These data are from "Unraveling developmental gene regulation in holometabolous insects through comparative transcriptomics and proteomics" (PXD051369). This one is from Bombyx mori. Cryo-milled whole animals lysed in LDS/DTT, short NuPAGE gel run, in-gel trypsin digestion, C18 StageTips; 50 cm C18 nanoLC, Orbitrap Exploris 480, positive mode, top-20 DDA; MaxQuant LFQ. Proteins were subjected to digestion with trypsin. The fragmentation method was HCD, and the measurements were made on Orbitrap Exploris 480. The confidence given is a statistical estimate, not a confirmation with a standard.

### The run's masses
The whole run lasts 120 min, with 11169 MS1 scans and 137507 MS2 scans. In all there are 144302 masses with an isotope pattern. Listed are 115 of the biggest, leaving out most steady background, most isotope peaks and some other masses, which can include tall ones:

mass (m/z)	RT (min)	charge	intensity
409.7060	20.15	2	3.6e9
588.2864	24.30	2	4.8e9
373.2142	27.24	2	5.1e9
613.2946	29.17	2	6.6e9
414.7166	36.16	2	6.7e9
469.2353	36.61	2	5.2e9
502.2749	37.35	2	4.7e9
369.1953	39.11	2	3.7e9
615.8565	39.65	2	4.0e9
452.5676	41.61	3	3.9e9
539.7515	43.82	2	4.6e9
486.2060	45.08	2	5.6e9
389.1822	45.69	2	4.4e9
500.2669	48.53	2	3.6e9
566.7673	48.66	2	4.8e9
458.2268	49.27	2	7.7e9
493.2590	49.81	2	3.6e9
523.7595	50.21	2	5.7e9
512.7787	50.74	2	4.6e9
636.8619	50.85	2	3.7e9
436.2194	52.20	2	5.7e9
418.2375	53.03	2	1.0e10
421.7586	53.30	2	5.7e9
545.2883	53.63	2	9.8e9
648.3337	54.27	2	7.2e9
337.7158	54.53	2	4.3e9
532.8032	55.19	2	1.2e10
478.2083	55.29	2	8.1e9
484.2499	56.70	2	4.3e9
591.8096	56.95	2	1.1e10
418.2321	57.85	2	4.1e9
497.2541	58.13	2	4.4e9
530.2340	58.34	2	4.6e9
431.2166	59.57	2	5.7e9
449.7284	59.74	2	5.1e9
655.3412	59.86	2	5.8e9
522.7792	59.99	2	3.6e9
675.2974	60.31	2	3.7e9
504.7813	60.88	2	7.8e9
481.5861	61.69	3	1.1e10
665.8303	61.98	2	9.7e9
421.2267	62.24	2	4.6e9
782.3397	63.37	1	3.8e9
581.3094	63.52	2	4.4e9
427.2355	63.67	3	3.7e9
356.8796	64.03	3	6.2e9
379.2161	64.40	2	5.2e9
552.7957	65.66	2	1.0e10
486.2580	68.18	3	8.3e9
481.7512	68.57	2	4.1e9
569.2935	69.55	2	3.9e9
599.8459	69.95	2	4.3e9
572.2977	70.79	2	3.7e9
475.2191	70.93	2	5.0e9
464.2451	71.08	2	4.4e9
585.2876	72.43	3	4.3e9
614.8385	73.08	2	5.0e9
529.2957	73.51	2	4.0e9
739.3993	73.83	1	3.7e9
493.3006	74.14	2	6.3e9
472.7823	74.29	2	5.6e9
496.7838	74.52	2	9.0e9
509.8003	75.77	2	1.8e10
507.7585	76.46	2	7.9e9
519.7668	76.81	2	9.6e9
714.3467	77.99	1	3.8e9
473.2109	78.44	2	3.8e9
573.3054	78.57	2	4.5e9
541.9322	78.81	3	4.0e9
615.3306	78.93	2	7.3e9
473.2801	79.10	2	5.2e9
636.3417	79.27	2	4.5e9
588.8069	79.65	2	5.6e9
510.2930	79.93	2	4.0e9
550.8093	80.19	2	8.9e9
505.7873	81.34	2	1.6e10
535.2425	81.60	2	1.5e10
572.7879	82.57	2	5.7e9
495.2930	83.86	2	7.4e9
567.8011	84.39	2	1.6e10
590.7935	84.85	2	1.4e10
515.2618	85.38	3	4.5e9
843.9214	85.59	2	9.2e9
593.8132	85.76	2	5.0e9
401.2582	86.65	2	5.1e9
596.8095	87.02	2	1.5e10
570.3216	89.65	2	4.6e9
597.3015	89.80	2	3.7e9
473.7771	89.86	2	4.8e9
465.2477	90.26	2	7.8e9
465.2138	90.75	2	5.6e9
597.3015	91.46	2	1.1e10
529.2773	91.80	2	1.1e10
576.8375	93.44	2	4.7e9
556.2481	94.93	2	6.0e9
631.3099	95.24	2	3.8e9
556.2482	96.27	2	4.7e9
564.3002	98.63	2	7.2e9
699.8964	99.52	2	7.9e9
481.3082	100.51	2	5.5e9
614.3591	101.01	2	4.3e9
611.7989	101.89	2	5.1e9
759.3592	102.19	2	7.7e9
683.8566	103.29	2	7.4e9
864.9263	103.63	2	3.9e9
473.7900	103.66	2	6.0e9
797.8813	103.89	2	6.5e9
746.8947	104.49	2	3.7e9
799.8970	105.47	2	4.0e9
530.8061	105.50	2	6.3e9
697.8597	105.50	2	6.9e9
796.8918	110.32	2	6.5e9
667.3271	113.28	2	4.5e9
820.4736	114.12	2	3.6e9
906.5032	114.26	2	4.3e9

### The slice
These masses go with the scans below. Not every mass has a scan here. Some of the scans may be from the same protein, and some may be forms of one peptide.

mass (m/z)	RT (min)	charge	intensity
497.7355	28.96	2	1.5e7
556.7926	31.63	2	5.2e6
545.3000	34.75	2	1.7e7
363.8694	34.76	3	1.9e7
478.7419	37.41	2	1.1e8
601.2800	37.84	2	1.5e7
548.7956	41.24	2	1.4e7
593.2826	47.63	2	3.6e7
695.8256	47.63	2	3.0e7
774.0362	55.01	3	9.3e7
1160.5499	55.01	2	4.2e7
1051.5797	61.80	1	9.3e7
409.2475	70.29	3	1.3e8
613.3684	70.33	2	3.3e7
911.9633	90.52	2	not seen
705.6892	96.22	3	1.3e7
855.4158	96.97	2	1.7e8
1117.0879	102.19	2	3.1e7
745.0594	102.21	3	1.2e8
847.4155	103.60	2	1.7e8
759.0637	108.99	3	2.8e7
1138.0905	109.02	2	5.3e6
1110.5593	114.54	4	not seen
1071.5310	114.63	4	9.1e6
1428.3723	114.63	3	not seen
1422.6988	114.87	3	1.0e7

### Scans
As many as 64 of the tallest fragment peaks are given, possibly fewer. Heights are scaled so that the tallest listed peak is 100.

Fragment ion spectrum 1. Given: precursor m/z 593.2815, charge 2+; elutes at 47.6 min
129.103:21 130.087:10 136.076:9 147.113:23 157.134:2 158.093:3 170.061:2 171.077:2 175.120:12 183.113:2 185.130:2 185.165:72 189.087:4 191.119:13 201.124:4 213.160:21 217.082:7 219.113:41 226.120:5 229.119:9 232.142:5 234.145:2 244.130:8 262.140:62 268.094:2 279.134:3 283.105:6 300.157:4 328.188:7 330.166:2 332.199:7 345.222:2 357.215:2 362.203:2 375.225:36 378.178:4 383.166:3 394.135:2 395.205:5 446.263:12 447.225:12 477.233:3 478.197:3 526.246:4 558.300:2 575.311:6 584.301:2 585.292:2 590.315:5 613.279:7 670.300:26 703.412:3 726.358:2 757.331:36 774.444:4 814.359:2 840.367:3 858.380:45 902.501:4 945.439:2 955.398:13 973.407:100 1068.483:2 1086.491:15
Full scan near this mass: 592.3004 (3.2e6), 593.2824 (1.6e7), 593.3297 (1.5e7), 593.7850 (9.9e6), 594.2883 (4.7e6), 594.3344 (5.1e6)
Peptide matches:
1. VLDTSGSMYGR - 99%
Protein: Inter-alpha-trypsin inhibitor heavy chain H4-like (A0A8R2HM57)
Peak labels: 973.407: y9; 185.165: a2; 858.380: y8; 757.331: y7; 670.300: y6; 213.160: b2; 1086.491: y10; 955.398: y9-H2O; 175.120: y1; 136.076: immonium Y; 229.119: internal LD; 328.188: b3; 613.279: y5; 217.082: internal DT; 232.142: y2; 395.205: y3; 189.087: internal TS; 201.124: internal LD-CO; 526.246: y4; 378.178: y3-NH3; 158.093: y1-NH3; 840.367: y8-H2O; 478.197: y9-H2O^2; 171.077: internal TS-H2O; 330.166: internal LDT; 1068.483: y10-H2O

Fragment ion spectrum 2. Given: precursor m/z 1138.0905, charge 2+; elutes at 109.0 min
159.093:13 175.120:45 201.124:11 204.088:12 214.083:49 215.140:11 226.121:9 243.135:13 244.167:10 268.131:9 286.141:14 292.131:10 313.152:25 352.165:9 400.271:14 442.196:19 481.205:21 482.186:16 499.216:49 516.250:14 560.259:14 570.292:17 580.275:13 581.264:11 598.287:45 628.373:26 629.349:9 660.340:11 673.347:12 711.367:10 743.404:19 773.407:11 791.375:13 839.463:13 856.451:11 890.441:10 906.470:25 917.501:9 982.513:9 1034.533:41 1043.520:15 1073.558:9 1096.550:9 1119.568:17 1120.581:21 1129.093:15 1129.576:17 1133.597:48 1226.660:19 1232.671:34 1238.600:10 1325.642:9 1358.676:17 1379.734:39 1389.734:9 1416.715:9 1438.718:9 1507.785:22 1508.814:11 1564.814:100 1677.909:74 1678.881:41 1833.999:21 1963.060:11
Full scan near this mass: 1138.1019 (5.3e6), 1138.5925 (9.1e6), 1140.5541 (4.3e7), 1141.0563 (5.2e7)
Peptide matches:
1. [+42.0106]-GNVEGVLGQFVVQYDVERPK - 55%
Protein: Inter-alpha-trypsin inhibitor heavy chain H4-like (A0A8R2HM57), if the peptide is right
Peak labels: 1564.814: y13; 1677.909: y14; 499.216: b5; 214.083: b2; 1133.597: y9; 598.287: b6; 1034.533: y8; 1379.734: y11; 1232.671: y10; 628.373: y5; 313.152: b3; 906.470: y7; 1507.785: y12; 481.205: b5-H2O; 1833.999: y16; 442.196: b4; 743.404: y6; 1129.576: precursor-NH3^2; 570.292: a6; 482.186: b5-NH3; 1043.520: b10; 1129.093: precursor-H2O^2; 286.141: internal VEG; 400.271: y3; 839.463: y14^2; 580.275: b6-H2O; 581.264: b6-NH3; 1963.060: y17; 244.167: y2; 292.131: internal QY; 711.367: b7; 917.501: y16^2; 268.131: internal VEG-H2O

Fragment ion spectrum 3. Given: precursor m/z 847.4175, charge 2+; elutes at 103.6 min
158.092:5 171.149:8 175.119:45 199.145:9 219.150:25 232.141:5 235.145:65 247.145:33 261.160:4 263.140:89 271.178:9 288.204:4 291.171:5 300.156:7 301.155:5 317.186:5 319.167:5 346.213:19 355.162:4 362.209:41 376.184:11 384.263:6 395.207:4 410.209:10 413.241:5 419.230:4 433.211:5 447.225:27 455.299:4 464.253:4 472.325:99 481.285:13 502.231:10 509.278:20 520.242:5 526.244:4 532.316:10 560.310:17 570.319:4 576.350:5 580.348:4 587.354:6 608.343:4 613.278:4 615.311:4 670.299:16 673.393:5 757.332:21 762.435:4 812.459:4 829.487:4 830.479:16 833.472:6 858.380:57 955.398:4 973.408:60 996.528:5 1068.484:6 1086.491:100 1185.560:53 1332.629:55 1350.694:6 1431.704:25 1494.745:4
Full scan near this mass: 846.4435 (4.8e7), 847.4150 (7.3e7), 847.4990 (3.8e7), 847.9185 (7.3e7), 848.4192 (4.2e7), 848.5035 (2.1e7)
Relative to scan 1, this peptide measures about 508.27 Da heavier. The peaks in common include that scan's y3, y4, y5, y6, y7, y8, y9 and y10.
Peptide matches:
1. YVVFVLDTSGSMYGR - 99%
Protein: Inter-alpha-trypsin inhibitor heavy chain H4-like (A0A8R2HM57)
Peak labels: 1086.491: y10; 263.140: b2; 235.145: a2; 973.408: y9; 858.380: y8; 1332.629: y12; 1185.560: y11; 175.119: y1; 362.209: b3; 247.145: internal VF; 219.150: internal VF-CO; 1431.704: y13; 757.332: y7; 509.278: b4; 346.213: internal VVF; 670.299: y6; 481.285: a4; 199.145: internal VV; 171.149: internal VV-CO; 1068.484: y10-H2O; 158.092: y1-NH3; 232.141: y2; 955.398: y9-H2O; 608.343: b5; 526.244: y4; 613.278: y5; 395.207: y3; 580.348: a5

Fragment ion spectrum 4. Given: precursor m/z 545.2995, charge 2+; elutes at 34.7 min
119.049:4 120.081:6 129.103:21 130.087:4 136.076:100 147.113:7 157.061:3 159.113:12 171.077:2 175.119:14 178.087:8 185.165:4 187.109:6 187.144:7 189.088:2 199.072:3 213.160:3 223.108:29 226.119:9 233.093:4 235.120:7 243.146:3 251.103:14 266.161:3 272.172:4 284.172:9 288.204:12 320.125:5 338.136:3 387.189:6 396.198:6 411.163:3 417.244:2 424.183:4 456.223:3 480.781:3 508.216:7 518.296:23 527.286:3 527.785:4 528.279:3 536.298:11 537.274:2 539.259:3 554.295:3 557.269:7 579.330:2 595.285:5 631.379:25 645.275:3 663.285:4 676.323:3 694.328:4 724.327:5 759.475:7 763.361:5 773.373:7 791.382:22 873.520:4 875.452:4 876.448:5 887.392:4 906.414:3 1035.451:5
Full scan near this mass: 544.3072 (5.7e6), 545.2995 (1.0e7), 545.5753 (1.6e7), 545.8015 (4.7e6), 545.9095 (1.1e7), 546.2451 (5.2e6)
Peptide matches:
1. ESNKITELR - 99%
Protein: Inter-alpha-trypsin inhibitor heavy chain H4-like (A0A8R2HM57)
Peak labels: 631.379: y5; 518.296: y4; 175.119: y1; 288.204: y2; 536.298: precursor-H2O^2; 759.475: y6; 873.520: y7; 554.295: b5-H2O; 480.781: y8^2; 199.072: b2-H2O; 417.244: y3; 189.088: a2
Likely also present: YSYSVEDPHTGDHK, 3+, precursor 545.57. Ions: 147.113: y1; 251.103: b2; 284.172: y2; 456.223: y4; 557.269: y5; 694.328: y6; 791.382: y7; 906.414: y8; 1035.451: y9

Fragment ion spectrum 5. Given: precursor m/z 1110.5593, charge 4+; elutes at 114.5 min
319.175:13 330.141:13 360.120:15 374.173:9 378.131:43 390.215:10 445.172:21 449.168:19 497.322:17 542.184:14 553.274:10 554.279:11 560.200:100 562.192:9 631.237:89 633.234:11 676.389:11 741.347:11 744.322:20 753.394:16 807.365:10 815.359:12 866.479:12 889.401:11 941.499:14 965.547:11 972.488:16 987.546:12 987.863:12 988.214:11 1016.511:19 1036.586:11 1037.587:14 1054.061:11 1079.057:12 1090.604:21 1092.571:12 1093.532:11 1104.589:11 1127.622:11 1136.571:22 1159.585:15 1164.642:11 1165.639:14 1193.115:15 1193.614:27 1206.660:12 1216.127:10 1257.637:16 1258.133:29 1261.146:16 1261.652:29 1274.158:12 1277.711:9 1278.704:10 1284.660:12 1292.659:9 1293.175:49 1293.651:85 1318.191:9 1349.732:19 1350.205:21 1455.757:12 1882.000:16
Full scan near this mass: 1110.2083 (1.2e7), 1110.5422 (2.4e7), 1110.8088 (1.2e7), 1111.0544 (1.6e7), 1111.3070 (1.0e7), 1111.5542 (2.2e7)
Peptide matches:
1. QAMQTILSELNPGDYFSILSFDSDVLVTDIADADKEPPKR - 50%
Protein: Inter-alpha-trypsin inhibitor heavy chain H4-like (A0A8R2HM57), if the peptide is right
Peak labels: 497.322: y4; 1882.000: y17; 1159.585: y21^2; 941.499: y17^2; 1455.757: y13; 1216.127: y22^2

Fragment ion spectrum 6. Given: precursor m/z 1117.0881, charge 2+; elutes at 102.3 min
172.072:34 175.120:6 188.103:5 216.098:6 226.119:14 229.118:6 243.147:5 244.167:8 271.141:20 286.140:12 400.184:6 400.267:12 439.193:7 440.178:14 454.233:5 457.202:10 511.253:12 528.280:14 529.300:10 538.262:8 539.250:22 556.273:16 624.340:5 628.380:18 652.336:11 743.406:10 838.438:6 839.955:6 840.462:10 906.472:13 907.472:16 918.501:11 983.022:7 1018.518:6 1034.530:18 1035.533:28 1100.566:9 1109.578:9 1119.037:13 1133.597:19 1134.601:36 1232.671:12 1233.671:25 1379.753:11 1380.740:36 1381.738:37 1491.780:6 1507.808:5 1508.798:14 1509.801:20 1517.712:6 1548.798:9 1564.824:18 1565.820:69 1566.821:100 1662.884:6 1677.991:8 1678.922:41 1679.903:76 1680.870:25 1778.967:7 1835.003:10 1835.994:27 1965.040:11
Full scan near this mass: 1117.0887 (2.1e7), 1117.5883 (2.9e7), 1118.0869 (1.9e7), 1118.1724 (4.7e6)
Peptide matches:
1. GNVEGVLGQFVVQYDVERPK - 99%
Protein: Inter-alpha-trypsin inhibitor heavy chain H4-like (A0A8R2HM57)
Peak labels: 172.072: b2; 1035.533: b19-NH3^2; 539.250: b6-NH3; 271.141: b3; 1133.597: y9; 628.380: y5; 1564.824: y13; 1034.530: y8; 556.273: b6; 440.178: b5-NH3; 528.280: a6; 906.472: y7; 1232.671: y10; 286.140: internal VEG; 400.267: y3; 652.336: b7-NH3; 1379.753: y11; 743.406: y6; 457.202: b5; 1100.566: b11; 538.262: b6-H2O; 244.167: y2; 439.193: b5-H2O; 400.184: b4; 243.147: a3; 1507.808: y12

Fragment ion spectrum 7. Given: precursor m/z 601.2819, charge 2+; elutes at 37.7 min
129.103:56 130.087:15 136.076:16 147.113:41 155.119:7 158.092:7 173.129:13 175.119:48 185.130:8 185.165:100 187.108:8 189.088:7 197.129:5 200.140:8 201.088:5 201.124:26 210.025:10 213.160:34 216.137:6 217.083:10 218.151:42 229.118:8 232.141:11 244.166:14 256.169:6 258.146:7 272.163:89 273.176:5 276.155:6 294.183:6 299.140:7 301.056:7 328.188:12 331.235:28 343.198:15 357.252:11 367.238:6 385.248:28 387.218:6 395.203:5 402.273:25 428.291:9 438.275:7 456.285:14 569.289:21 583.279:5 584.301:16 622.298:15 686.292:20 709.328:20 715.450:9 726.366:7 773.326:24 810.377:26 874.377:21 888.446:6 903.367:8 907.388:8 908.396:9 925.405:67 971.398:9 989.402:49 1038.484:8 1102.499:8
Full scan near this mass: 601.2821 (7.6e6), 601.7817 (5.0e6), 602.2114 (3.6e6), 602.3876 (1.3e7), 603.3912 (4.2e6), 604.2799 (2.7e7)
Relative to scan 1, this peptide measures about 16.00 Da heavier. Recurring here: scan 1's b2, b3, y1, y2 and y3. Shifted by that mass: scan 1's y6 to 686.292, y7 to 773.326, y8 to 874.377, y9 to 989.402.
Peptide matches:
1. VLDTSGSM[+15.9949]YGR - 99%
Protein: Inter-alpha-trypsin inhibitor heavy chain H4-like (A0A8R2HM57)
Peak labels: 185.165: a2; 925.405: y9-CH4SO; 989.402: y9; 175.119: y1; 213.160: b2; 810.377: y8-CH4SO; 773.326: y7; 874.377: y8; 709.328: y7-CH4SO; 686.292: y6; 136.076: immonium Y; 622.298: y6-CH4SO; 328.188: b3; 232.141: y2; 971.398: y9-H2O; 1038.484: y10-CH4SO; 158.092: y1-NH3; 395.203: y3

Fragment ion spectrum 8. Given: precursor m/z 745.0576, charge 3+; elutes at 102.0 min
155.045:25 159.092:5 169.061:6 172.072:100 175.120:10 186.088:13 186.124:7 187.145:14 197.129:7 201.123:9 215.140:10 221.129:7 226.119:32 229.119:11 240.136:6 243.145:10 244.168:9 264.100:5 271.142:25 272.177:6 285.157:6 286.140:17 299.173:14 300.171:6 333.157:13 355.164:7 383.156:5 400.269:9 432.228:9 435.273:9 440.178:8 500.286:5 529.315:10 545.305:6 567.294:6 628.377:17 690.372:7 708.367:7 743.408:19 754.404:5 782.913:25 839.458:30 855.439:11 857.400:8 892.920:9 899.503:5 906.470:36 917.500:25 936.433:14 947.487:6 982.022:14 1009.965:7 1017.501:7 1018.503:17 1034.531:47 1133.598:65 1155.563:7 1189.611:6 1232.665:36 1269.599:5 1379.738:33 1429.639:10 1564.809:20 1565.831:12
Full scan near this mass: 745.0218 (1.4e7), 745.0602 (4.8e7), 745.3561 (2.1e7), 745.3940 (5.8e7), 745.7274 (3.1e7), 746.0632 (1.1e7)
Same neutral mass as scan 6, in a different charge state and at about the same time. Recurring here: that scan's y5, y6, y7, y8, y9, y10, y11 and y13.
Peptide matches:
1. GNVEGVLGQFVVQYDVERPK - 99%
Protein: Inter-alpha-trypsin inhibitor heavy chain H4-like (A0A8R2HM57)
Peak labels: 172.072: b2; 1133.598: y9; 1034.531: y8; 1232.665: y10; 906.470: y7; 1379.738: y11; 839.458: y14^2; 782.913: y13^2; 917.500: y16^2; 155.045: b2-NH3; 271.142: b3; 1564.809: y13; 743.408: y6; 628.377: y5; 286.140: internal VEG; 982.022: y17^2; 299.173: internal LGQ; 333.157: internal GQF; 186.088: internal GQ; 229.119: internal VE; 243.145: a3; 529.315: y4; 400.269: y3; 244.168: y2; 201.123: internal VE-CO; 432.228: internal GQFV; 440.178: b5-NH3; 690.372: y11^2; 708.367: b8-H2O; 1017.501: y8-NH3; 754.404: y12^2; 383.156: b4-NH3
Likely also present: LTFSAGNIC[+57.0215]NHYFSADFLR, 3+, precursor 745.02. Ions: 175.120: y1; 215.140: b2; 435.273: y3; 855.439: y7; 1018.503: y8; 1155.563: y9; 1269.599: y10; 1429.639: y11

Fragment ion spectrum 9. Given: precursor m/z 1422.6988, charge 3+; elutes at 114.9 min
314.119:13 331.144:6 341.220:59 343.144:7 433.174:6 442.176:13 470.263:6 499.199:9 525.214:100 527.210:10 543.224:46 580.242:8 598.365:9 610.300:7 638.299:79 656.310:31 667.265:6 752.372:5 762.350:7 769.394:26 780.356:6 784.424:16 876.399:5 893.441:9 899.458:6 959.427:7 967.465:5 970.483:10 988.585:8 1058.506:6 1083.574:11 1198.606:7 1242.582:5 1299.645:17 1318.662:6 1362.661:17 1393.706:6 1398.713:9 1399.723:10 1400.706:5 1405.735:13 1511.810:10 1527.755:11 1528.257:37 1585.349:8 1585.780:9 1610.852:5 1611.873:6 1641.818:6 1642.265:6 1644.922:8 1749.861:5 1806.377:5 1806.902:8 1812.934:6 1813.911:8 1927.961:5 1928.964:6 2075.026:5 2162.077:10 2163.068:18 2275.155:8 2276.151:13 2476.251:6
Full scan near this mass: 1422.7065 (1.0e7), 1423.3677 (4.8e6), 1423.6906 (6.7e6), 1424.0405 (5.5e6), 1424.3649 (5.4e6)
Peptide matches:
1. [-17.0265]-QAMQTILSELNPGDYFSILSFDSDVLVTDIADADKEPPK - 99%
Protein: Inter-alpha-trypsin inhibitor heavy chain H4-like (A0A8R2HM57)
Peak labels: 525.214: b5-H2O; 638.299: b6-H2O; 341.220: y3; 543.224: b5; 1528.257: y28^2 iso1; 656.310: b6; 769.394: b7; 2163.068: y20 iso1; 1299.645: y12; 784.424: y7; 442.176: b4; 314.119: b3; 2276.151: y21 iso1; 1527.755: y28^2; 1083.574: y10; 1511.810: y14; 1399.723: y13 iso1; 970.483: y9; 2162.077: y20; 598.365: y5; 1398.713: y13; 2275.155: y21; 580.242: internal PGDYF; 1198.606: y11; 899.458: y8; 1928.964: y18 iso1; 470.263: y4; 331.144: internal AMQ; 1812.934: y17; 433.174: internal PGDY; 1610.852: y15; 752.372: b7-NH3; 2075.026: y19; 967.465: b9-H2O; 1927.961: y18

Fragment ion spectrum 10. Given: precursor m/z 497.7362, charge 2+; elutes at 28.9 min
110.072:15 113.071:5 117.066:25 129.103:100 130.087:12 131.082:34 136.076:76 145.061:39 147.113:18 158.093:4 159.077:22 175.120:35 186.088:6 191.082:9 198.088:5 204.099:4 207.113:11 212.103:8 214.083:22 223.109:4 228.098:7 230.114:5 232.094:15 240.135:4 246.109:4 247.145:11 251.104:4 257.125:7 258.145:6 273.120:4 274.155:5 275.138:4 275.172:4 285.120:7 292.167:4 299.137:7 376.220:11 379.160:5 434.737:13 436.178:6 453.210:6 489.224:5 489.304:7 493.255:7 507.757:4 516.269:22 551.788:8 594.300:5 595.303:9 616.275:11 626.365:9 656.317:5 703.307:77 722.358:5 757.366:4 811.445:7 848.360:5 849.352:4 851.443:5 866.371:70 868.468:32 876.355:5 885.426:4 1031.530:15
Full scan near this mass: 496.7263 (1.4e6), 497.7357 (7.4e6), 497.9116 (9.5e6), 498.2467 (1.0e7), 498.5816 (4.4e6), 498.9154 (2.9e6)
Peptide matches:
1. KYSYYDR - 99%
Protein: Inter-alpha-trypsin inhibitor heavy chain H4-like (A0A8R2HM57)
Peak labels: 703.307: y5; 136.076: immonium Y; 866.371: y6; 175.120: y1; 616.275: y4; 453.210: y3; 848.360: y6-H2O; 489.224: precursor-NH3^2; 274.155: b2-H2O; 273.120: y2-NH3; 158.093: y1-NH3; 275.138: b2-NH3; 849.352: y6-NH3; 292.167: b2
Likely also present: SGSASAYGGQHLTQK, 3+, precursor 497.91. Ions: 145.061: b2; 147.113: y1; 232.094: b3; 275.172: y2; 376.220: y3; 489.304: y4; 626.365: y5; 811.445: y7; 868.468: y8; 1031.530: y9

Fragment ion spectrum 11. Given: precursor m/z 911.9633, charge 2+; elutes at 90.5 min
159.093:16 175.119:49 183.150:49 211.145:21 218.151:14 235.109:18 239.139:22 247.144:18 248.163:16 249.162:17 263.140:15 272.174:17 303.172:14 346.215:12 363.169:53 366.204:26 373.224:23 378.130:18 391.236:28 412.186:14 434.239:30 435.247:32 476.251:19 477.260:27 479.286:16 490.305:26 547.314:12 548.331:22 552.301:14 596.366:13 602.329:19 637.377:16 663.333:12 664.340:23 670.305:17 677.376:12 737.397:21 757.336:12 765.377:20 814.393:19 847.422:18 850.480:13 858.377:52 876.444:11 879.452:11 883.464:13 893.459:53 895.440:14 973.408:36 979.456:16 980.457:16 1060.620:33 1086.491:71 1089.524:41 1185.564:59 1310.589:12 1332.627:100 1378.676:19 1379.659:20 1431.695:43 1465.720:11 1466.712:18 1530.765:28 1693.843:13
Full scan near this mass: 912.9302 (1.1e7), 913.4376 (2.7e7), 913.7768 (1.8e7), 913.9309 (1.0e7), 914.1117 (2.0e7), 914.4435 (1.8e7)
Peptide matches:
1. KYVVFVLDTSGSMYGR via the M+1 peak - 99%
Protein: Inter-alpha-trypsin inhibitor heavy chain H4-like (A0A8R2HM57)
Peak labels: 1332.627: y12; 1086.491: y10; 1185.564: y11; 858.377: y8; 175.119: y1; 1431.695: y13; 973.408: y9; 391.236: b3; 1530.765: y14; 490.305: b4; 373.224: b3-H2O; 847.422: y15^2; 670.305: y6; 637.377: b5; 1693.843: y15; 757.336: y7; 346.215: internal VVF

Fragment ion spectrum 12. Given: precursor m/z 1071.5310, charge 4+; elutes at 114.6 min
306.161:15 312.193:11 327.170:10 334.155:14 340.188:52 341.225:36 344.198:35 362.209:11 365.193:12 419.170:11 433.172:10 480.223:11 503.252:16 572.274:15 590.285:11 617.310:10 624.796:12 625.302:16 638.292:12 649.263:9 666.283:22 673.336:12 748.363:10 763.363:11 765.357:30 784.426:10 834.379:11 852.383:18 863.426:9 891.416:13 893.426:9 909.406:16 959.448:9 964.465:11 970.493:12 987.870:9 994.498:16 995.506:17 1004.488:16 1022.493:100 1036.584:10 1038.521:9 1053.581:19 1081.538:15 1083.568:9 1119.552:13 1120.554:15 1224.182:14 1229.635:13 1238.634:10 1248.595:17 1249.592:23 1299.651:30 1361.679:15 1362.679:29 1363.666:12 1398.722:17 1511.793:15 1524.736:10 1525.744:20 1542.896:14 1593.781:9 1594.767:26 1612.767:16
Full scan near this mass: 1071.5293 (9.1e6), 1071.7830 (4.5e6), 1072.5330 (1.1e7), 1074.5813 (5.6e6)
Against scan 9, the neutral mass is about 17.02 Da heavier. Recurring here: scan 9's y3, y7, y9, y10, y12, y13 and y14. Moved by the same mass: that scan's b6 to 673.336.
Peptide matches:
1. QAMQTILSELNPGDYFSILSFDSDVLVTDIADADKEPPK - 90%
Protein: Inter-alpha-trypsin inhibitor heavy chain H4-like (A0A8R2HM57)
Peak labels: 341.225: y3; 1299.651: y12; 1398.722: y13; 1081.538: y20^2; 1511.793: y14; 1229.635: b11; 673.336: b6; 970.493: y9; 784.426: y7; 1083.568: y10

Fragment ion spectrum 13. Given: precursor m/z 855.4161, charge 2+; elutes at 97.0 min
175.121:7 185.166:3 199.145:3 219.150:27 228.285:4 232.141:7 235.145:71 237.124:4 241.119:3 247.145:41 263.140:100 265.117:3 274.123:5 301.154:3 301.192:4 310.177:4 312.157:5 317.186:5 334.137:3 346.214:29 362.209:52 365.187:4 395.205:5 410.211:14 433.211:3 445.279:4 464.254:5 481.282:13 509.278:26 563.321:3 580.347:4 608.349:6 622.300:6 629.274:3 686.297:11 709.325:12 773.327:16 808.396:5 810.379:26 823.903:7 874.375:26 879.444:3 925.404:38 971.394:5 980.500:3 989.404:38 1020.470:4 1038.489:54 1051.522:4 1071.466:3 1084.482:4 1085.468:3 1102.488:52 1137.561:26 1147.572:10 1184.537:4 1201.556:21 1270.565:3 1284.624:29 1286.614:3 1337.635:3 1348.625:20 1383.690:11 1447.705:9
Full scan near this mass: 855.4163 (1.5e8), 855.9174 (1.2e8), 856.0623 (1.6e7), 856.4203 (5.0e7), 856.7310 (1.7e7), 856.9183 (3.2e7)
Compared with scan 3, this peptide measures about 16.00 Da heavier. Shared peaks include that scan's b2, b3, b4, b5, y1, y2 and y3. Moved by the same mass: that scan's y5 to 629.274, y6 to 686.297, y7 to 773.327, y8 to 874.375, y9 to 989.404.
Peptide matches:
1. YVVFVLDTSGSM[+15.9949]YGR - 99%
Protein: Inter-alpha-trypsin inhibitor heavy chain H4-like (A0A8R2HM57)
Peak labels: 263.140: b2; 235.145: a2; 1038.489: y10-CH4SO; 362.209: b3; 1102.488: y10; 247.145: internal VF; 989.404: y9; 925.404: y9-CH4SO; 346.214: internal VVF; 1284.624: y12-CH4SO; 219.150: internal VF-CO; 874.375: y8; 509.278: b4; 810.379: y8-CH4SO; 1137.561: y11-CH4SO; 1201.556: y11; 1348.625: y12; 773.327: y7; 481.282: a4; 709.325: y7-CH4SO; 1383.690: y13-CH4SO; 686.297: y6; 1447.705: y13; 175.121: y1; 232.141: y2; 608.349: b5; 622.300: y6-CH4SO; 395.205: y3; 971.394: y9-H2O; 1084.482: y10-H2O; 1184.537: y11-NH3; 199.145: internal VV; 1085.468: y10-NH3; 629.274: y5

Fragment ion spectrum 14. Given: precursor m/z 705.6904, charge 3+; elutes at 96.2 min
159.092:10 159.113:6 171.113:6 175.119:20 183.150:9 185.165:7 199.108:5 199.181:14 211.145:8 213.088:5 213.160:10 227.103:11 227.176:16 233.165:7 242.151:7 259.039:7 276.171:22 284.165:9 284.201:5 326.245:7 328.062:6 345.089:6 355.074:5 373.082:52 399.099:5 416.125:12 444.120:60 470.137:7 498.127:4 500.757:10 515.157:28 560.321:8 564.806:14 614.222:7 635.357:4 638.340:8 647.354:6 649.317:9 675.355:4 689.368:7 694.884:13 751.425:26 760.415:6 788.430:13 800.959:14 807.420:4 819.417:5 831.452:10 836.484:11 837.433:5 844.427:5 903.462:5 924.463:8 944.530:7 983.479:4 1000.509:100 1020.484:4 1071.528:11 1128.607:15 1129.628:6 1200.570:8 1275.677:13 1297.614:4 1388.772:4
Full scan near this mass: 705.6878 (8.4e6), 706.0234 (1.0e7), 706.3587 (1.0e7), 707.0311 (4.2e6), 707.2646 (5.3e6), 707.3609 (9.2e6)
Peptide matches:
1. C[+39.9949]DNAAVILFKPDLDEQKR - 75%
Protein: Inter-alpha-trypsin inhibitor heavy chain H4-like (A0A8R2HM57), if the peptide is right
Peak labels: 1000.509: y8; 444.120: b4; 373.082: b3; 515.157: b5; 751.425: y12^2; 276.171: internal FK; 175.119: y1; 227.176: internal IL; 1128.607: y9; 199.181: internal IL-CO; 564.806: y9^2; 800.959: y13^2; 694.884: y11^2; 1275.677: y10; 788.430: y6; 416.125: a4; 836.484: y14^2; 500.757: y8^2; 213.160: internal VI; 560.321: y4; 638.340: y10^2; 614.222: b6; 326.245: internal VIL; 259.039: b2; 242.151: internal AAV; 185.165: internal VI-CO; 171.113: internal AV; 345.089: a3; 213.088: internal PD; 355.074: b3-H2O; 903.462: y7; 983.479: y8-NH3; 498.127: b5-NH3

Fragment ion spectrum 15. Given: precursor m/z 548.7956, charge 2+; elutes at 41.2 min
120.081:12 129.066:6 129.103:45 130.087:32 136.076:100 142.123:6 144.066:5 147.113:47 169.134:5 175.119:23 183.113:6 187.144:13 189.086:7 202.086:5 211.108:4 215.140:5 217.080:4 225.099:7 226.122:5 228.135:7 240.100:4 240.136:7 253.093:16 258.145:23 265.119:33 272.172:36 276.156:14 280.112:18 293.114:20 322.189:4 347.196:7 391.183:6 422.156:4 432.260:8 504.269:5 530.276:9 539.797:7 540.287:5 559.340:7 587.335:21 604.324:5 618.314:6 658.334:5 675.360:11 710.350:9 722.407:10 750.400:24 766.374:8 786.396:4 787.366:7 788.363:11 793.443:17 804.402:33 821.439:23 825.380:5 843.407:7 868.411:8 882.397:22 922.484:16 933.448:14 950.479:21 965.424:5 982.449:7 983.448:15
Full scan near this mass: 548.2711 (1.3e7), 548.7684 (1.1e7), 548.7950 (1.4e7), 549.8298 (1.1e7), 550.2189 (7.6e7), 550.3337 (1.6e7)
Peptide matches:
1. RLMSVYAEK - 98%
Protein: Inter-alpha-trypsin inhibitor heavy chain H4-like (A0A8R2HM57)
Peak labels: 136.076: immonium Y; 147.113: y1; 129.103: y1-H2O; 130.087: y1-NH3; 750.400: b6; 258.145: y2-H2O; 821.439: b7; 950.479: b8; 587.335: b5; 793.443: a7; 922.484: a8; 933.448: b8-NH3; 276.156: y2; 722.407: a6; 559.340: a5; 539.797: precursor-H2O^2; 347.196: y3; 540.287: precursor-NH3^2

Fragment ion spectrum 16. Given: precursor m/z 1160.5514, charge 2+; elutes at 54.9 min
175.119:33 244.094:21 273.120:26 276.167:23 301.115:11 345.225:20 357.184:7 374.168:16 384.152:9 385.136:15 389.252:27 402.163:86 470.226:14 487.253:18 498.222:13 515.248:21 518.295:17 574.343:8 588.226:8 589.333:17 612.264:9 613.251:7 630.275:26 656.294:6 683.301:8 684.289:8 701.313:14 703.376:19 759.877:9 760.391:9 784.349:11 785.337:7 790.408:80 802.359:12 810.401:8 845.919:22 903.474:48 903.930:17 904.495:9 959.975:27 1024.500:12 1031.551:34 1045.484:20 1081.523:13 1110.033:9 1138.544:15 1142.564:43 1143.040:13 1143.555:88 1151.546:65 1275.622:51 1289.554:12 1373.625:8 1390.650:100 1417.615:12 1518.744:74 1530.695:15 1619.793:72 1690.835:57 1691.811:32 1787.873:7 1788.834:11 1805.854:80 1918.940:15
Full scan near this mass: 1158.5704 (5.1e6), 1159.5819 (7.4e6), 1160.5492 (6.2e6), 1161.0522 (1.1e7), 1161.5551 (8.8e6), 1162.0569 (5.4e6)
Peptide matches:
1. TGNEIDATKDDEQISNAEITR - 99%
Protein: Inter-alpha-trypsin inhibitor heavy chain H4-like (A0A8R2HM57)
Peak labels: 1390.650: y12; 402.163: b4; 1805.854: y16; 790.408: y7; 1518.744: y13; 1619.793: y14; 1151.546: precursor-H2O^2; 1690.835: y15; 1275.622: y11; 1031.551: y9; 175.119: y1; 959.975: y17^2; 389.252: y3; 273.120: b3; 630.275: b6; 276.167: y2; 845.919: y15^2; 244.094: internal NE; 515.248: b5; 1045.484: b10; 703.376: y6; 487.253: a5; 589.333: y5; 518.295: y4; 374.168: a4; 385.136: b4-NH3; 1530.695: b14; 1918.940: y17; 701.313: b7; 1081.523: y19^2; 498.222: b5-NH3; 1024.500: y18^2; 1289.554: b12; 802.359: b8; 1417.615: b13; 1788.834: y16-NH3; 784.349: b8-H2O; 301.115: internal GNE; 1110.033: y20^2; 759.877: y13^2; 612.264: b6-H2O; 384.152: b4-H2O; 683.301: b7-H2O; 810.401: y14^2; 684.289: b7-NH3; 1373.625: y12-NH3; 613.251: b6-NH3; 785.337: b8-NH3

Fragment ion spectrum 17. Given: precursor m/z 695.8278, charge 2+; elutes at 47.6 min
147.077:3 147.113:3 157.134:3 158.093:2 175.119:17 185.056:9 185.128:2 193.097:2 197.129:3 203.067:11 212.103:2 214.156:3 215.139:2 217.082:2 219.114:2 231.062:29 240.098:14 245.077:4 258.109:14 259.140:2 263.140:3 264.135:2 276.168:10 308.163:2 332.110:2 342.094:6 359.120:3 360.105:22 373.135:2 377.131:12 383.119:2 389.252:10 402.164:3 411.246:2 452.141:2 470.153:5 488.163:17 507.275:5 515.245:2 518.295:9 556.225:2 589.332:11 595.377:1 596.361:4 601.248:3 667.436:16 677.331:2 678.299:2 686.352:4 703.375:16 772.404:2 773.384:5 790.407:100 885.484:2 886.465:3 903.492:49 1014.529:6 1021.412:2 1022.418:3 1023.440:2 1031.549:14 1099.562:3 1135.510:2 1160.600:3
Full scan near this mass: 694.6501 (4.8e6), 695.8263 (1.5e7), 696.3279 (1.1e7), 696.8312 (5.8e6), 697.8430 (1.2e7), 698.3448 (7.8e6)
Against scan 16, this peptide measures about 929.45 Da lighter. Recurring here: that scan's y1, y2, y3, y4, y5, y6, y7 and y9. Moved by the same mass: scan 16's b12 to 360.105 (b3 here), b13 to 488.163 (b4 here), b14 to 601.248 (b5 here).
Peptide matches:
1. DDEQISNAEITR - 99%
Protein: Inter-alpha-trypsin inhibitor heavy chain H4-like (A0A8R2HM57)
Peak labels: 790.407: y7; 903.492: y8; 231.062: b2; 360.105: b3; 488.163: b4; 175.119: y1; 703.375: y6; 258.109: internal EQ; 1031.549: y9; 240.098: internal EQ-H2O; 203.067: a2; 589.332: y5; 389.252: y3; 276.168: y2; 518.295: y4; 1014.529: y9-NH3; 342.094: b3-H2O; 773.384: y7-NH3; 470.153: b4-H2O; 507.275: y9-H2O^2; 686.352: y6-NH3; 245.077: internal DE; 402.164: internal SNAE; 601.248: b5; 886.465: y8-NH3; 1160.600: y10; 197.129: internal IT-H2O; 332.110: a3; 373.135: internal DEQ; 772.404: y7-H2O; 885.484: y8-H2O; 158.093: y1-NH3; 259.140: y2-NH3; 217.082: internal DE-CO; 215.139: internal IT

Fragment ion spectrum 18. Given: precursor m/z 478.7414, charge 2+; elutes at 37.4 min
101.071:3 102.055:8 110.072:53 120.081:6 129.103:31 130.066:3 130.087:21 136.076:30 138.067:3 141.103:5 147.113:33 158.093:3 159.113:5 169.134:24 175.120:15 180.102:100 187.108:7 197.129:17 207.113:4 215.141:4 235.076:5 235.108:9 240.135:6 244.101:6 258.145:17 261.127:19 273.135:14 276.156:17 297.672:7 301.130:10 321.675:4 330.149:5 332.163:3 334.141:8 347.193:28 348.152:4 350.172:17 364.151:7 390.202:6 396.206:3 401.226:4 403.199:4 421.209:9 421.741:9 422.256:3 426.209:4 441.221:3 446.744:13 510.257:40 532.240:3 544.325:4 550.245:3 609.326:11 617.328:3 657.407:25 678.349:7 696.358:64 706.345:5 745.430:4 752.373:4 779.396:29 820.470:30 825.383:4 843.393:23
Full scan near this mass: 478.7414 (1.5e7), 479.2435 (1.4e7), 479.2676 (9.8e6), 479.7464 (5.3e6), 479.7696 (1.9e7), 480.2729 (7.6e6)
Relative to scan 15, this peptide measures about 140.11 Da lighter. Shared peaks include that scan's y1, y2 and y3.
Peptide matches:
1. LM[+15.9949]SVYAEK - 99%
Protein: Inter-alpha-trypsin inhibitor heavy chain H4-like (A0A8R2HM57)
Peak labels: 696.358: y6; 510.257: y4; 147.113: y1; 129.103: y1-H2O; 136.076: immonium Y; 779.396: y7-CH4SO; 347.193: y3; 843.393: y7; 130.087: y1-NH3; 261.127: b2; 258.145: y2-H2O; 276.156: y2; 197.129: b2-CH4SO; 350.172: internal SVY; 446.744: precursor-CH4SO^2; 609.326: y5; 421.209: internal SVYA; 102.055: immonium E; 334.141: internal M[+15.9949]SV; 364.151: internal YAE; 678.349: y6-H2O; 330.149: b3-H2O; 825.383: y7-H2O; 617.328: b6-CH4SO; 332.163: internal SVY-H2O

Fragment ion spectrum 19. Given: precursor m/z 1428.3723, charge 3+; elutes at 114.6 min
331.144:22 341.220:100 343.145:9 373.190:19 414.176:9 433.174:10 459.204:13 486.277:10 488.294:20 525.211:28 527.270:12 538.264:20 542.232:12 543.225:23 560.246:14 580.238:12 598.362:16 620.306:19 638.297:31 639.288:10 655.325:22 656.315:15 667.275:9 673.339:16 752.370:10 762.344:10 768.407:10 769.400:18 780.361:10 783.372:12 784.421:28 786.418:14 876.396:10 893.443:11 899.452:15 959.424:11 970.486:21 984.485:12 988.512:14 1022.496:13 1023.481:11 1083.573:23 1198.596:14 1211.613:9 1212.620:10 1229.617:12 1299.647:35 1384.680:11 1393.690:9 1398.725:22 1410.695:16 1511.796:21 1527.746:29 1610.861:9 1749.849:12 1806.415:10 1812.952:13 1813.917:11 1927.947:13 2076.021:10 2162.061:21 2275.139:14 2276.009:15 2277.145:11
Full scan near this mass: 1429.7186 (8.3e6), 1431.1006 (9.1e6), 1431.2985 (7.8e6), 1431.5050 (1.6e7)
Same neutral mass as scan 12, at another charge and at about the same time. Recurring here: that scan's b11, y3, y7, y9, y10, y12, y13 and y14.
Peptide matches:
1. QAMQTILSELNPGDYFSILSFDSDVLVTDIADADKEPPK - 99%
Protein: Inter-alpha-trypsin inhibitor heavy chain H4-like (A0A8R2HM57)
Peak labels: 341.220: y3; 1299.647: y12; 1527.746: y28^2; 784.421: y7; 1083.573: y10; 543.225: b5-NH3; 1398.725: y13; 655.325: b6-H2O; 331.144: b3; 970.486: y9; 1511.796: y14; 2162.061: y20; 769.400: b7-NH3; 673.339: b6; 598.362: y5; 656.315: b6-NH3; 899.452: y8; 2275.139: y21; 1198.596: y11; 786.418: b7; 560.246: b5; 1812.952: y17; 459.204: b4; 1927.947: y18; 542.232: b5-H2O; 580.238: internal PGDYF; 984.485: b9-H2O; 1229.617: b11; 1384.680: y25-NH3^2; 1212.620: b11-H2O iso1; 768.407: b7-H2O; 433.174: internal PGDY; 1211.613: b11-H2O; 667.275: internal PGDYFS; 1610.861: y15

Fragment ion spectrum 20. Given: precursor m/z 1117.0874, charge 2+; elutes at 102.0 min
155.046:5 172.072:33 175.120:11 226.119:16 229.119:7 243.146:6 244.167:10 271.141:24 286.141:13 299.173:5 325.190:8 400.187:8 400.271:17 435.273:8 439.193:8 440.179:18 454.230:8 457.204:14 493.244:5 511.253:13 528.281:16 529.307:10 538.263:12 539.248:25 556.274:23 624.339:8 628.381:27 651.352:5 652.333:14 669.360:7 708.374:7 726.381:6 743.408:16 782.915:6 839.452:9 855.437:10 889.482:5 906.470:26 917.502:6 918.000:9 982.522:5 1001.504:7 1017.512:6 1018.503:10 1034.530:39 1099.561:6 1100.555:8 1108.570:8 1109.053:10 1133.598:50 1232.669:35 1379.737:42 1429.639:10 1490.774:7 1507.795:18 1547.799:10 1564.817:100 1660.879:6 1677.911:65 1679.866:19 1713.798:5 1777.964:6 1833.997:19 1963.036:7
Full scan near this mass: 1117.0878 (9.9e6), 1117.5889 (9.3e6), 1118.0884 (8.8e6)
The same precursor as scan 6 and at about the same time. Recurring here: that scan's y6, y7, y8, y9, y10, y11, y12 and y13.
Peptide matches:
1. GNVEGVLGQFVVQYDVERPK - 99%
Protein: Inter-alpha-trypsin inhibitor heavy chain H4-like (A0A8R2HM57)
Peak labels: 1564.817: y13; 1677.911: y14; 1133.598: y9; 1379.737: y11; 1034.530: y8; 1232.669: y10; 172.072: b2; 628.381: y5; 906.470: y7; 539.248: b6-NH3; 271.141: b3; 556.274: b6; 1833.997: y16; 1507.795: y12; 440.179: b5-NH3; 400.271: y3; 528.281: a6; 743.408: y6; 457.204: b5; 652.333: b7-NH3; 286.141: internal VEG; 538.263: b6-H2O; 1547.799: y13-NH3; 244.167: y2; 529.307: y4; 918.000: y16^2 iso1; 839.452: y14^2; 400.187: b4; 1108.570: precursor-NH3^2; 439.193: b5-H2O; 1001.504: b10; 229.119: internal VE; 1963.036: y17; 669.360: b7; 1490.774: b14; 708.374: b8-H2O; 917.502: y16^2; 1660.879: y14-NH3; 243.146: a3; 726.381: b8; 1017.512: y8-NH3; 782.915: y13^2; 299.173: internal LGQ; 155.046: b2-NH3; 651.352: b7-H2O

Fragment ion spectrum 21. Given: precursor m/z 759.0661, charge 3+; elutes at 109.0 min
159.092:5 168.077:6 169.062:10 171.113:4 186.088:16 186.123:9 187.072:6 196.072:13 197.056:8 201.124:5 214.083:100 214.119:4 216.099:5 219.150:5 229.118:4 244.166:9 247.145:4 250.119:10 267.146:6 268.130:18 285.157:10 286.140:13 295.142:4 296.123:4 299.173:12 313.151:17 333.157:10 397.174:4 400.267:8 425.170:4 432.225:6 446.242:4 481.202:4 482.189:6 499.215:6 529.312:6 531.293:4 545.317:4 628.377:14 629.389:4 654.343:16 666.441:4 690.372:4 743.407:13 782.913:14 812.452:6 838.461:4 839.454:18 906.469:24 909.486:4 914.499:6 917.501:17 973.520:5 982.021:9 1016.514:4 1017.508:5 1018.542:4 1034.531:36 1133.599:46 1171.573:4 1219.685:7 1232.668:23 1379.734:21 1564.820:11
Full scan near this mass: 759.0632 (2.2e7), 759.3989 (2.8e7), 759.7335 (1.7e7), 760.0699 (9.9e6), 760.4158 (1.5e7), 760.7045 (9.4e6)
Against scan 6, the neutral mass is about 42.01 Da heavier. The peaks in common include that scan's y5, y6, y7, y8, y9, y10, y11 and y13. Shifted by that mass: that scan's b2 to 214.083, b3 to 313.151, b5 to 499.215.
Peptide matches:
1. [+42.0106]-GNVEGVLGQFVVQYDVERPK - 60%
Protein: Inter-alpha-trypsin inhibitor heavy chain H4-like (A0A8R2HM57), if the peptide is right
Peak labels: 214.083: b2; 1133.599: y9; 1034.531: y8; 906.469: y7; 1232.668: y10; 1379.734: y11; 839.454: y14^2; 268.130: internal VEG-H2O; 313.151: b3; 917.501: y16^2; 186.088: a2; 628.377: y5; 782.913: y13^2; 743.407: y6; 286.140: internal VEG; 196.072: b2-H2O; 299.173: internal LGQ; 1564.820: y13; 169.062: internal EG-H2O; 285.157: a3; 333.157: internal GQF; 244.166: y2; 982.021: y17^2; 186.123: internal NV-CO; 197.056: b2-NH3; 400.267: y3; 432.225: internal GQFV; 482.189: b5-NH3; 529.312: y4; 499.215: b5; 187.072: internal EG; 219.150: internal FV-CO; 1017.508: y8-NH3; 201.124: internal VE-CO; 690.372: y11^2; 446.242: internal LGQF; 229.118: internal VE; 425.170: b4-NH3; 296.123: b3-NH3; 295.142: b3-H2O; 247.145: internal FV; 1016.514: b18^2; 481.202: b5-H2O; 171.113: internal LG; 214.119: internal NV

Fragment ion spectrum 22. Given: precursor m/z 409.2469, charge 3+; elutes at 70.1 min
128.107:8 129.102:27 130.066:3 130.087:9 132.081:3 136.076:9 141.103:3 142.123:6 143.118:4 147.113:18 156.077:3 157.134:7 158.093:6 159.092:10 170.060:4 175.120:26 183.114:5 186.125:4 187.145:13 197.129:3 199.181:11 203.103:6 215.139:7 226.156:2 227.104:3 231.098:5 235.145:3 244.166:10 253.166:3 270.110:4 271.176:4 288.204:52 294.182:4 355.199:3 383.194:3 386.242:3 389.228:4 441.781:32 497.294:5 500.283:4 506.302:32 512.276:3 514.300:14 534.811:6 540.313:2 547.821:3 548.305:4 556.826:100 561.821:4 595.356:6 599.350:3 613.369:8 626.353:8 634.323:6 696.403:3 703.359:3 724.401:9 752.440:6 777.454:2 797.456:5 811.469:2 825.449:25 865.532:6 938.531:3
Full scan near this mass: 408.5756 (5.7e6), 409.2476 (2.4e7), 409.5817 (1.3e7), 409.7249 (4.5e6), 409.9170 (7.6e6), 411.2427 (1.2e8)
Peptide matches:
1. ITELRVPEIR - 99%
Protein: Inter-alpha-trypsin inhibitor heavy chain H4-like (A0A8R2HM57)
Peak labels: 556.826: y9^2; 288.204: y2; 506.302: y8^2; 441.781: y7^2; 175.120: y1; 514.300: y4; 187.145: a2; 613.369: b5; 215.139: b2; 203.103: internal TE-CO; 595.356: b5-H2O; 865.532: y7-NH3; 158.093: y1-NH3; 752.440: y6-NH3; 231.098: internal TE; 497.294: y8-H2O^2; 500.283: internal TELR; 271.176: y2-NH3; 547.821: y9-H2O^2; 227.104: internal PE; 197.129: b2-H2O; 938.531: b8

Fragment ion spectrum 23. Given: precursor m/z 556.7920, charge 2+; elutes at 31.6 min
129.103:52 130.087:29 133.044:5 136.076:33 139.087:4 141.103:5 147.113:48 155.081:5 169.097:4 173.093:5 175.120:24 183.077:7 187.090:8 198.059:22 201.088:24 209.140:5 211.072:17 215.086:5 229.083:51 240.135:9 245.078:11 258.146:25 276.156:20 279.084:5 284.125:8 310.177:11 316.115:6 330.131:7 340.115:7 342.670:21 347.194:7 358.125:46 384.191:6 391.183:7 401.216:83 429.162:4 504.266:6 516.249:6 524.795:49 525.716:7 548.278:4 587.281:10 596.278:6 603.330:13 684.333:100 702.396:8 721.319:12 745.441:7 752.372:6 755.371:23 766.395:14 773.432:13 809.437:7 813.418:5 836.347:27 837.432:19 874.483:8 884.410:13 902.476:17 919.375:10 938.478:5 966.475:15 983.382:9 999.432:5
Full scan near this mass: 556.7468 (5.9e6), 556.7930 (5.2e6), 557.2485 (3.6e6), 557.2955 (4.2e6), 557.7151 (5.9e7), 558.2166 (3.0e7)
Relative to scan 15, the neutral mass is about 15.99 Da heavier. Shared peaks include scan 15's y1, y2 and y3. Shifted by that mass: that scan's b5 to 603.330, b6 to 766.395, b7 to 837.432, b8 to 966.475.
Peptide matches:
1. RLM[+15.9949]SVYAEK - 99%
Protein: Inter-alpha-trypsin inhibitor heavy chain H4-like (A0A8R2HM57)
Peak labels: 129.103: y1-H2O; 524.795: precursor-CH4SO^2; 147.113: y1; 136.076: immonium Y; 130.087: y1-NH3; 258.146: y2-H2O; 276.156: y2; 837.432: b7; 902.476: b8-CH4SO; 966.475: b8; 766.395: b6; 603.330: b5; 773.432: b7-CH4SO; 702.396: b6-CH4SO; 809.437: a7; 347.194: y3; 504.266: b4; 938.478: a8; 548.278: precursor-NH3^2
Likely also present: MM[+15.9949]DGC[+57.0215]LDEK, 2+, precursor 557.72. Ions: 279.084: b2; 391.183: y3; 721.319: y6; 836.347: y7; 983.382: y8

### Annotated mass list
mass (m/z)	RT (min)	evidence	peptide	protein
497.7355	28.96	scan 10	KYSYYDR	Inter-alpha-trypsin inhibitor heavy chain H4-like (A0A8R2HM57)
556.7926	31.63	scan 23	RLM[+15.9949]SVYAEK	Inter-alpha-trypsin inhibitor heavy chain H4-like (A0A8R2HM57)
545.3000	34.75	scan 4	ESNKITELR	Inter-alpha-trypsin inhibitor heavy chain H4-like (A0A8R2HM57)
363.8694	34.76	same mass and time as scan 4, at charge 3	ESNKITELR	Inter-alpha-trypsin inhibitor heavy chain H4-like (A0A8R2HM57)
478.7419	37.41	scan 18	LM[+15.9949]SVYAEK	Inter-alpha-trypsin inhibitor heavy chain H4-like (A0A8R2HM57)
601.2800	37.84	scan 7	VLDTSGSM[+15.9949]YGR	Inter-alpha-trypsin inhibitor heavy chain H4-like (A0A8R2HM57)
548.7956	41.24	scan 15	RLMSVYAEK	Inter-alpha-trypsin inhibitor heavy chain H4-like (A0A8R2HM57)
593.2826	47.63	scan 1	VLDTSGSMYGR	Inter-alpha-trypsin inhibitor heavy chain H4-like (A0A8R2HM57)
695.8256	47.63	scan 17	DDEQISNAEITR	Inter-alpha-trypsin inhibitor heavy chain H4-like (A0A8R2HM57)
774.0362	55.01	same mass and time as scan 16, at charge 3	TGNEIDATKDDEQISNAEITR	Inter-alpha-trypsin inhibitor heavy chain H4-like (A0A8R2HM57)
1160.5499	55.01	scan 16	TGNEIDATKDDEQISNAEITR	Inter-alpha-trypsin inhibitor heavy chain H4-like (A0A8R2HM57)
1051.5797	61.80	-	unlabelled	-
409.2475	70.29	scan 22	ITELRVPEIR	Inter-alpha-trypsin inhibitor heavy chain H4-like (A0A8R2HM57)
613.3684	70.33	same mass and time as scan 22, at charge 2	ITELRVPEIR	Inter-alpha-trypsin inhibitor heavy chain H4-like (A0A8R2HM57)
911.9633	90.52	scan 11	KYVVFVLDTSGSMYGR via the M+1 peak	Inter-alpha-trypsin inhibitor heavy chain H4-like (A0A8R2HM57)
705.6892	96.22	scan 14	C[+39.9949]DNAAVILFKPDLDEQKR (uncertain)	Inter-alpha-trypsin inhibitor heavy chain H4-like (A0A8R2HM57), if the peptide is right
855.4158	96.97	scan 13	YVVFVLDTSGSM[+15.9949]YGR	Inter-alpha-trypsin inhibitor heavy chain H4-like (A0A8R2HM57)
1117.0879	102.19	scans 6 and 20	GNVEGVLGQFVVQYDVERPK	Inter-alpha-trypsin inhibitor heavy chain H4-like (A0A8R2HM57)
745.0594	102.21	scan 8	GNVEGVLGQFVVQYDVERPK	Inter-alpha-trypsin inhibitor heavy chain H4-like (A0A8R2HM57)
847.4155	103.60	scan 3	YVVFVLDTSGSMYGR	Inter-alpha-trypsin inhibitor heavy chain H4-like (A0A8R2HM57)
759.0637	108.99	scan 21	[+42.0106]-GNVEGVLGQFVVQYDVERPK (uncertain)	Inter-alpha-trypsin inhibitor heavy chain H4-like (A0A8R2HM57), if the peptide is right
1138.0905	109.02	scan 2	[+42.0106]-GNVEGVLGQFVVQYDVERPK (uncertain)	Inter-alpha-trypsin inhibitor heavy chain H4-like (A0A8R2HM57), if the peptide is right
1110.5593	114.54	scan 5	QAMQTILSELNPGDYFSILSFDSDVLVTDIADADKEPPKR (uncertain)	Inter-alpha-trypsin inhibitor heavy chain H4-like (A0A8R2HM57), if the peptide is right
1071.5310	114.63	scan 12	QAMQTILSELNPGDYFSILSFDSDVLVTDIADADKEPPK	Inter-alpha-trypsin inhibitor heavy chain H4-like (A0A8R2HM57)
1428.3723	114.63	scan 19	QAMQTILSELNPGDYFSILSFDSDVLVTDIADADKEPPK	Inter-alpha-trypsin inhibitor heavy chain H4-like (A0A8R2HM57)
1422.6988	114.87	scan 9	[-17.0265]-QAMQTILSELNPGDYFSILSFDSDVLVTDIADADKEPPK	Inter-alpha-trypsin inhibitor heavy chain H4-like (A0A8R2HM57)

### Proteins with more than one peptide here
- Scans 1, 3, 4, 6, 7, 8, 9, 10, 11, 12, 13, 15, 16, 17, 18, 19, 20, 22 and 23: 12 peptides of Inter-alpha-trypsin inhibitor heavy chain H4-like (A0A8R2HM57). These scans cover residues 205-239, 257-265, 272-291, 316-331, 338-376 and 378-384 of its 898 residues. Scans 2, 5, 14 and 21 may belong here too.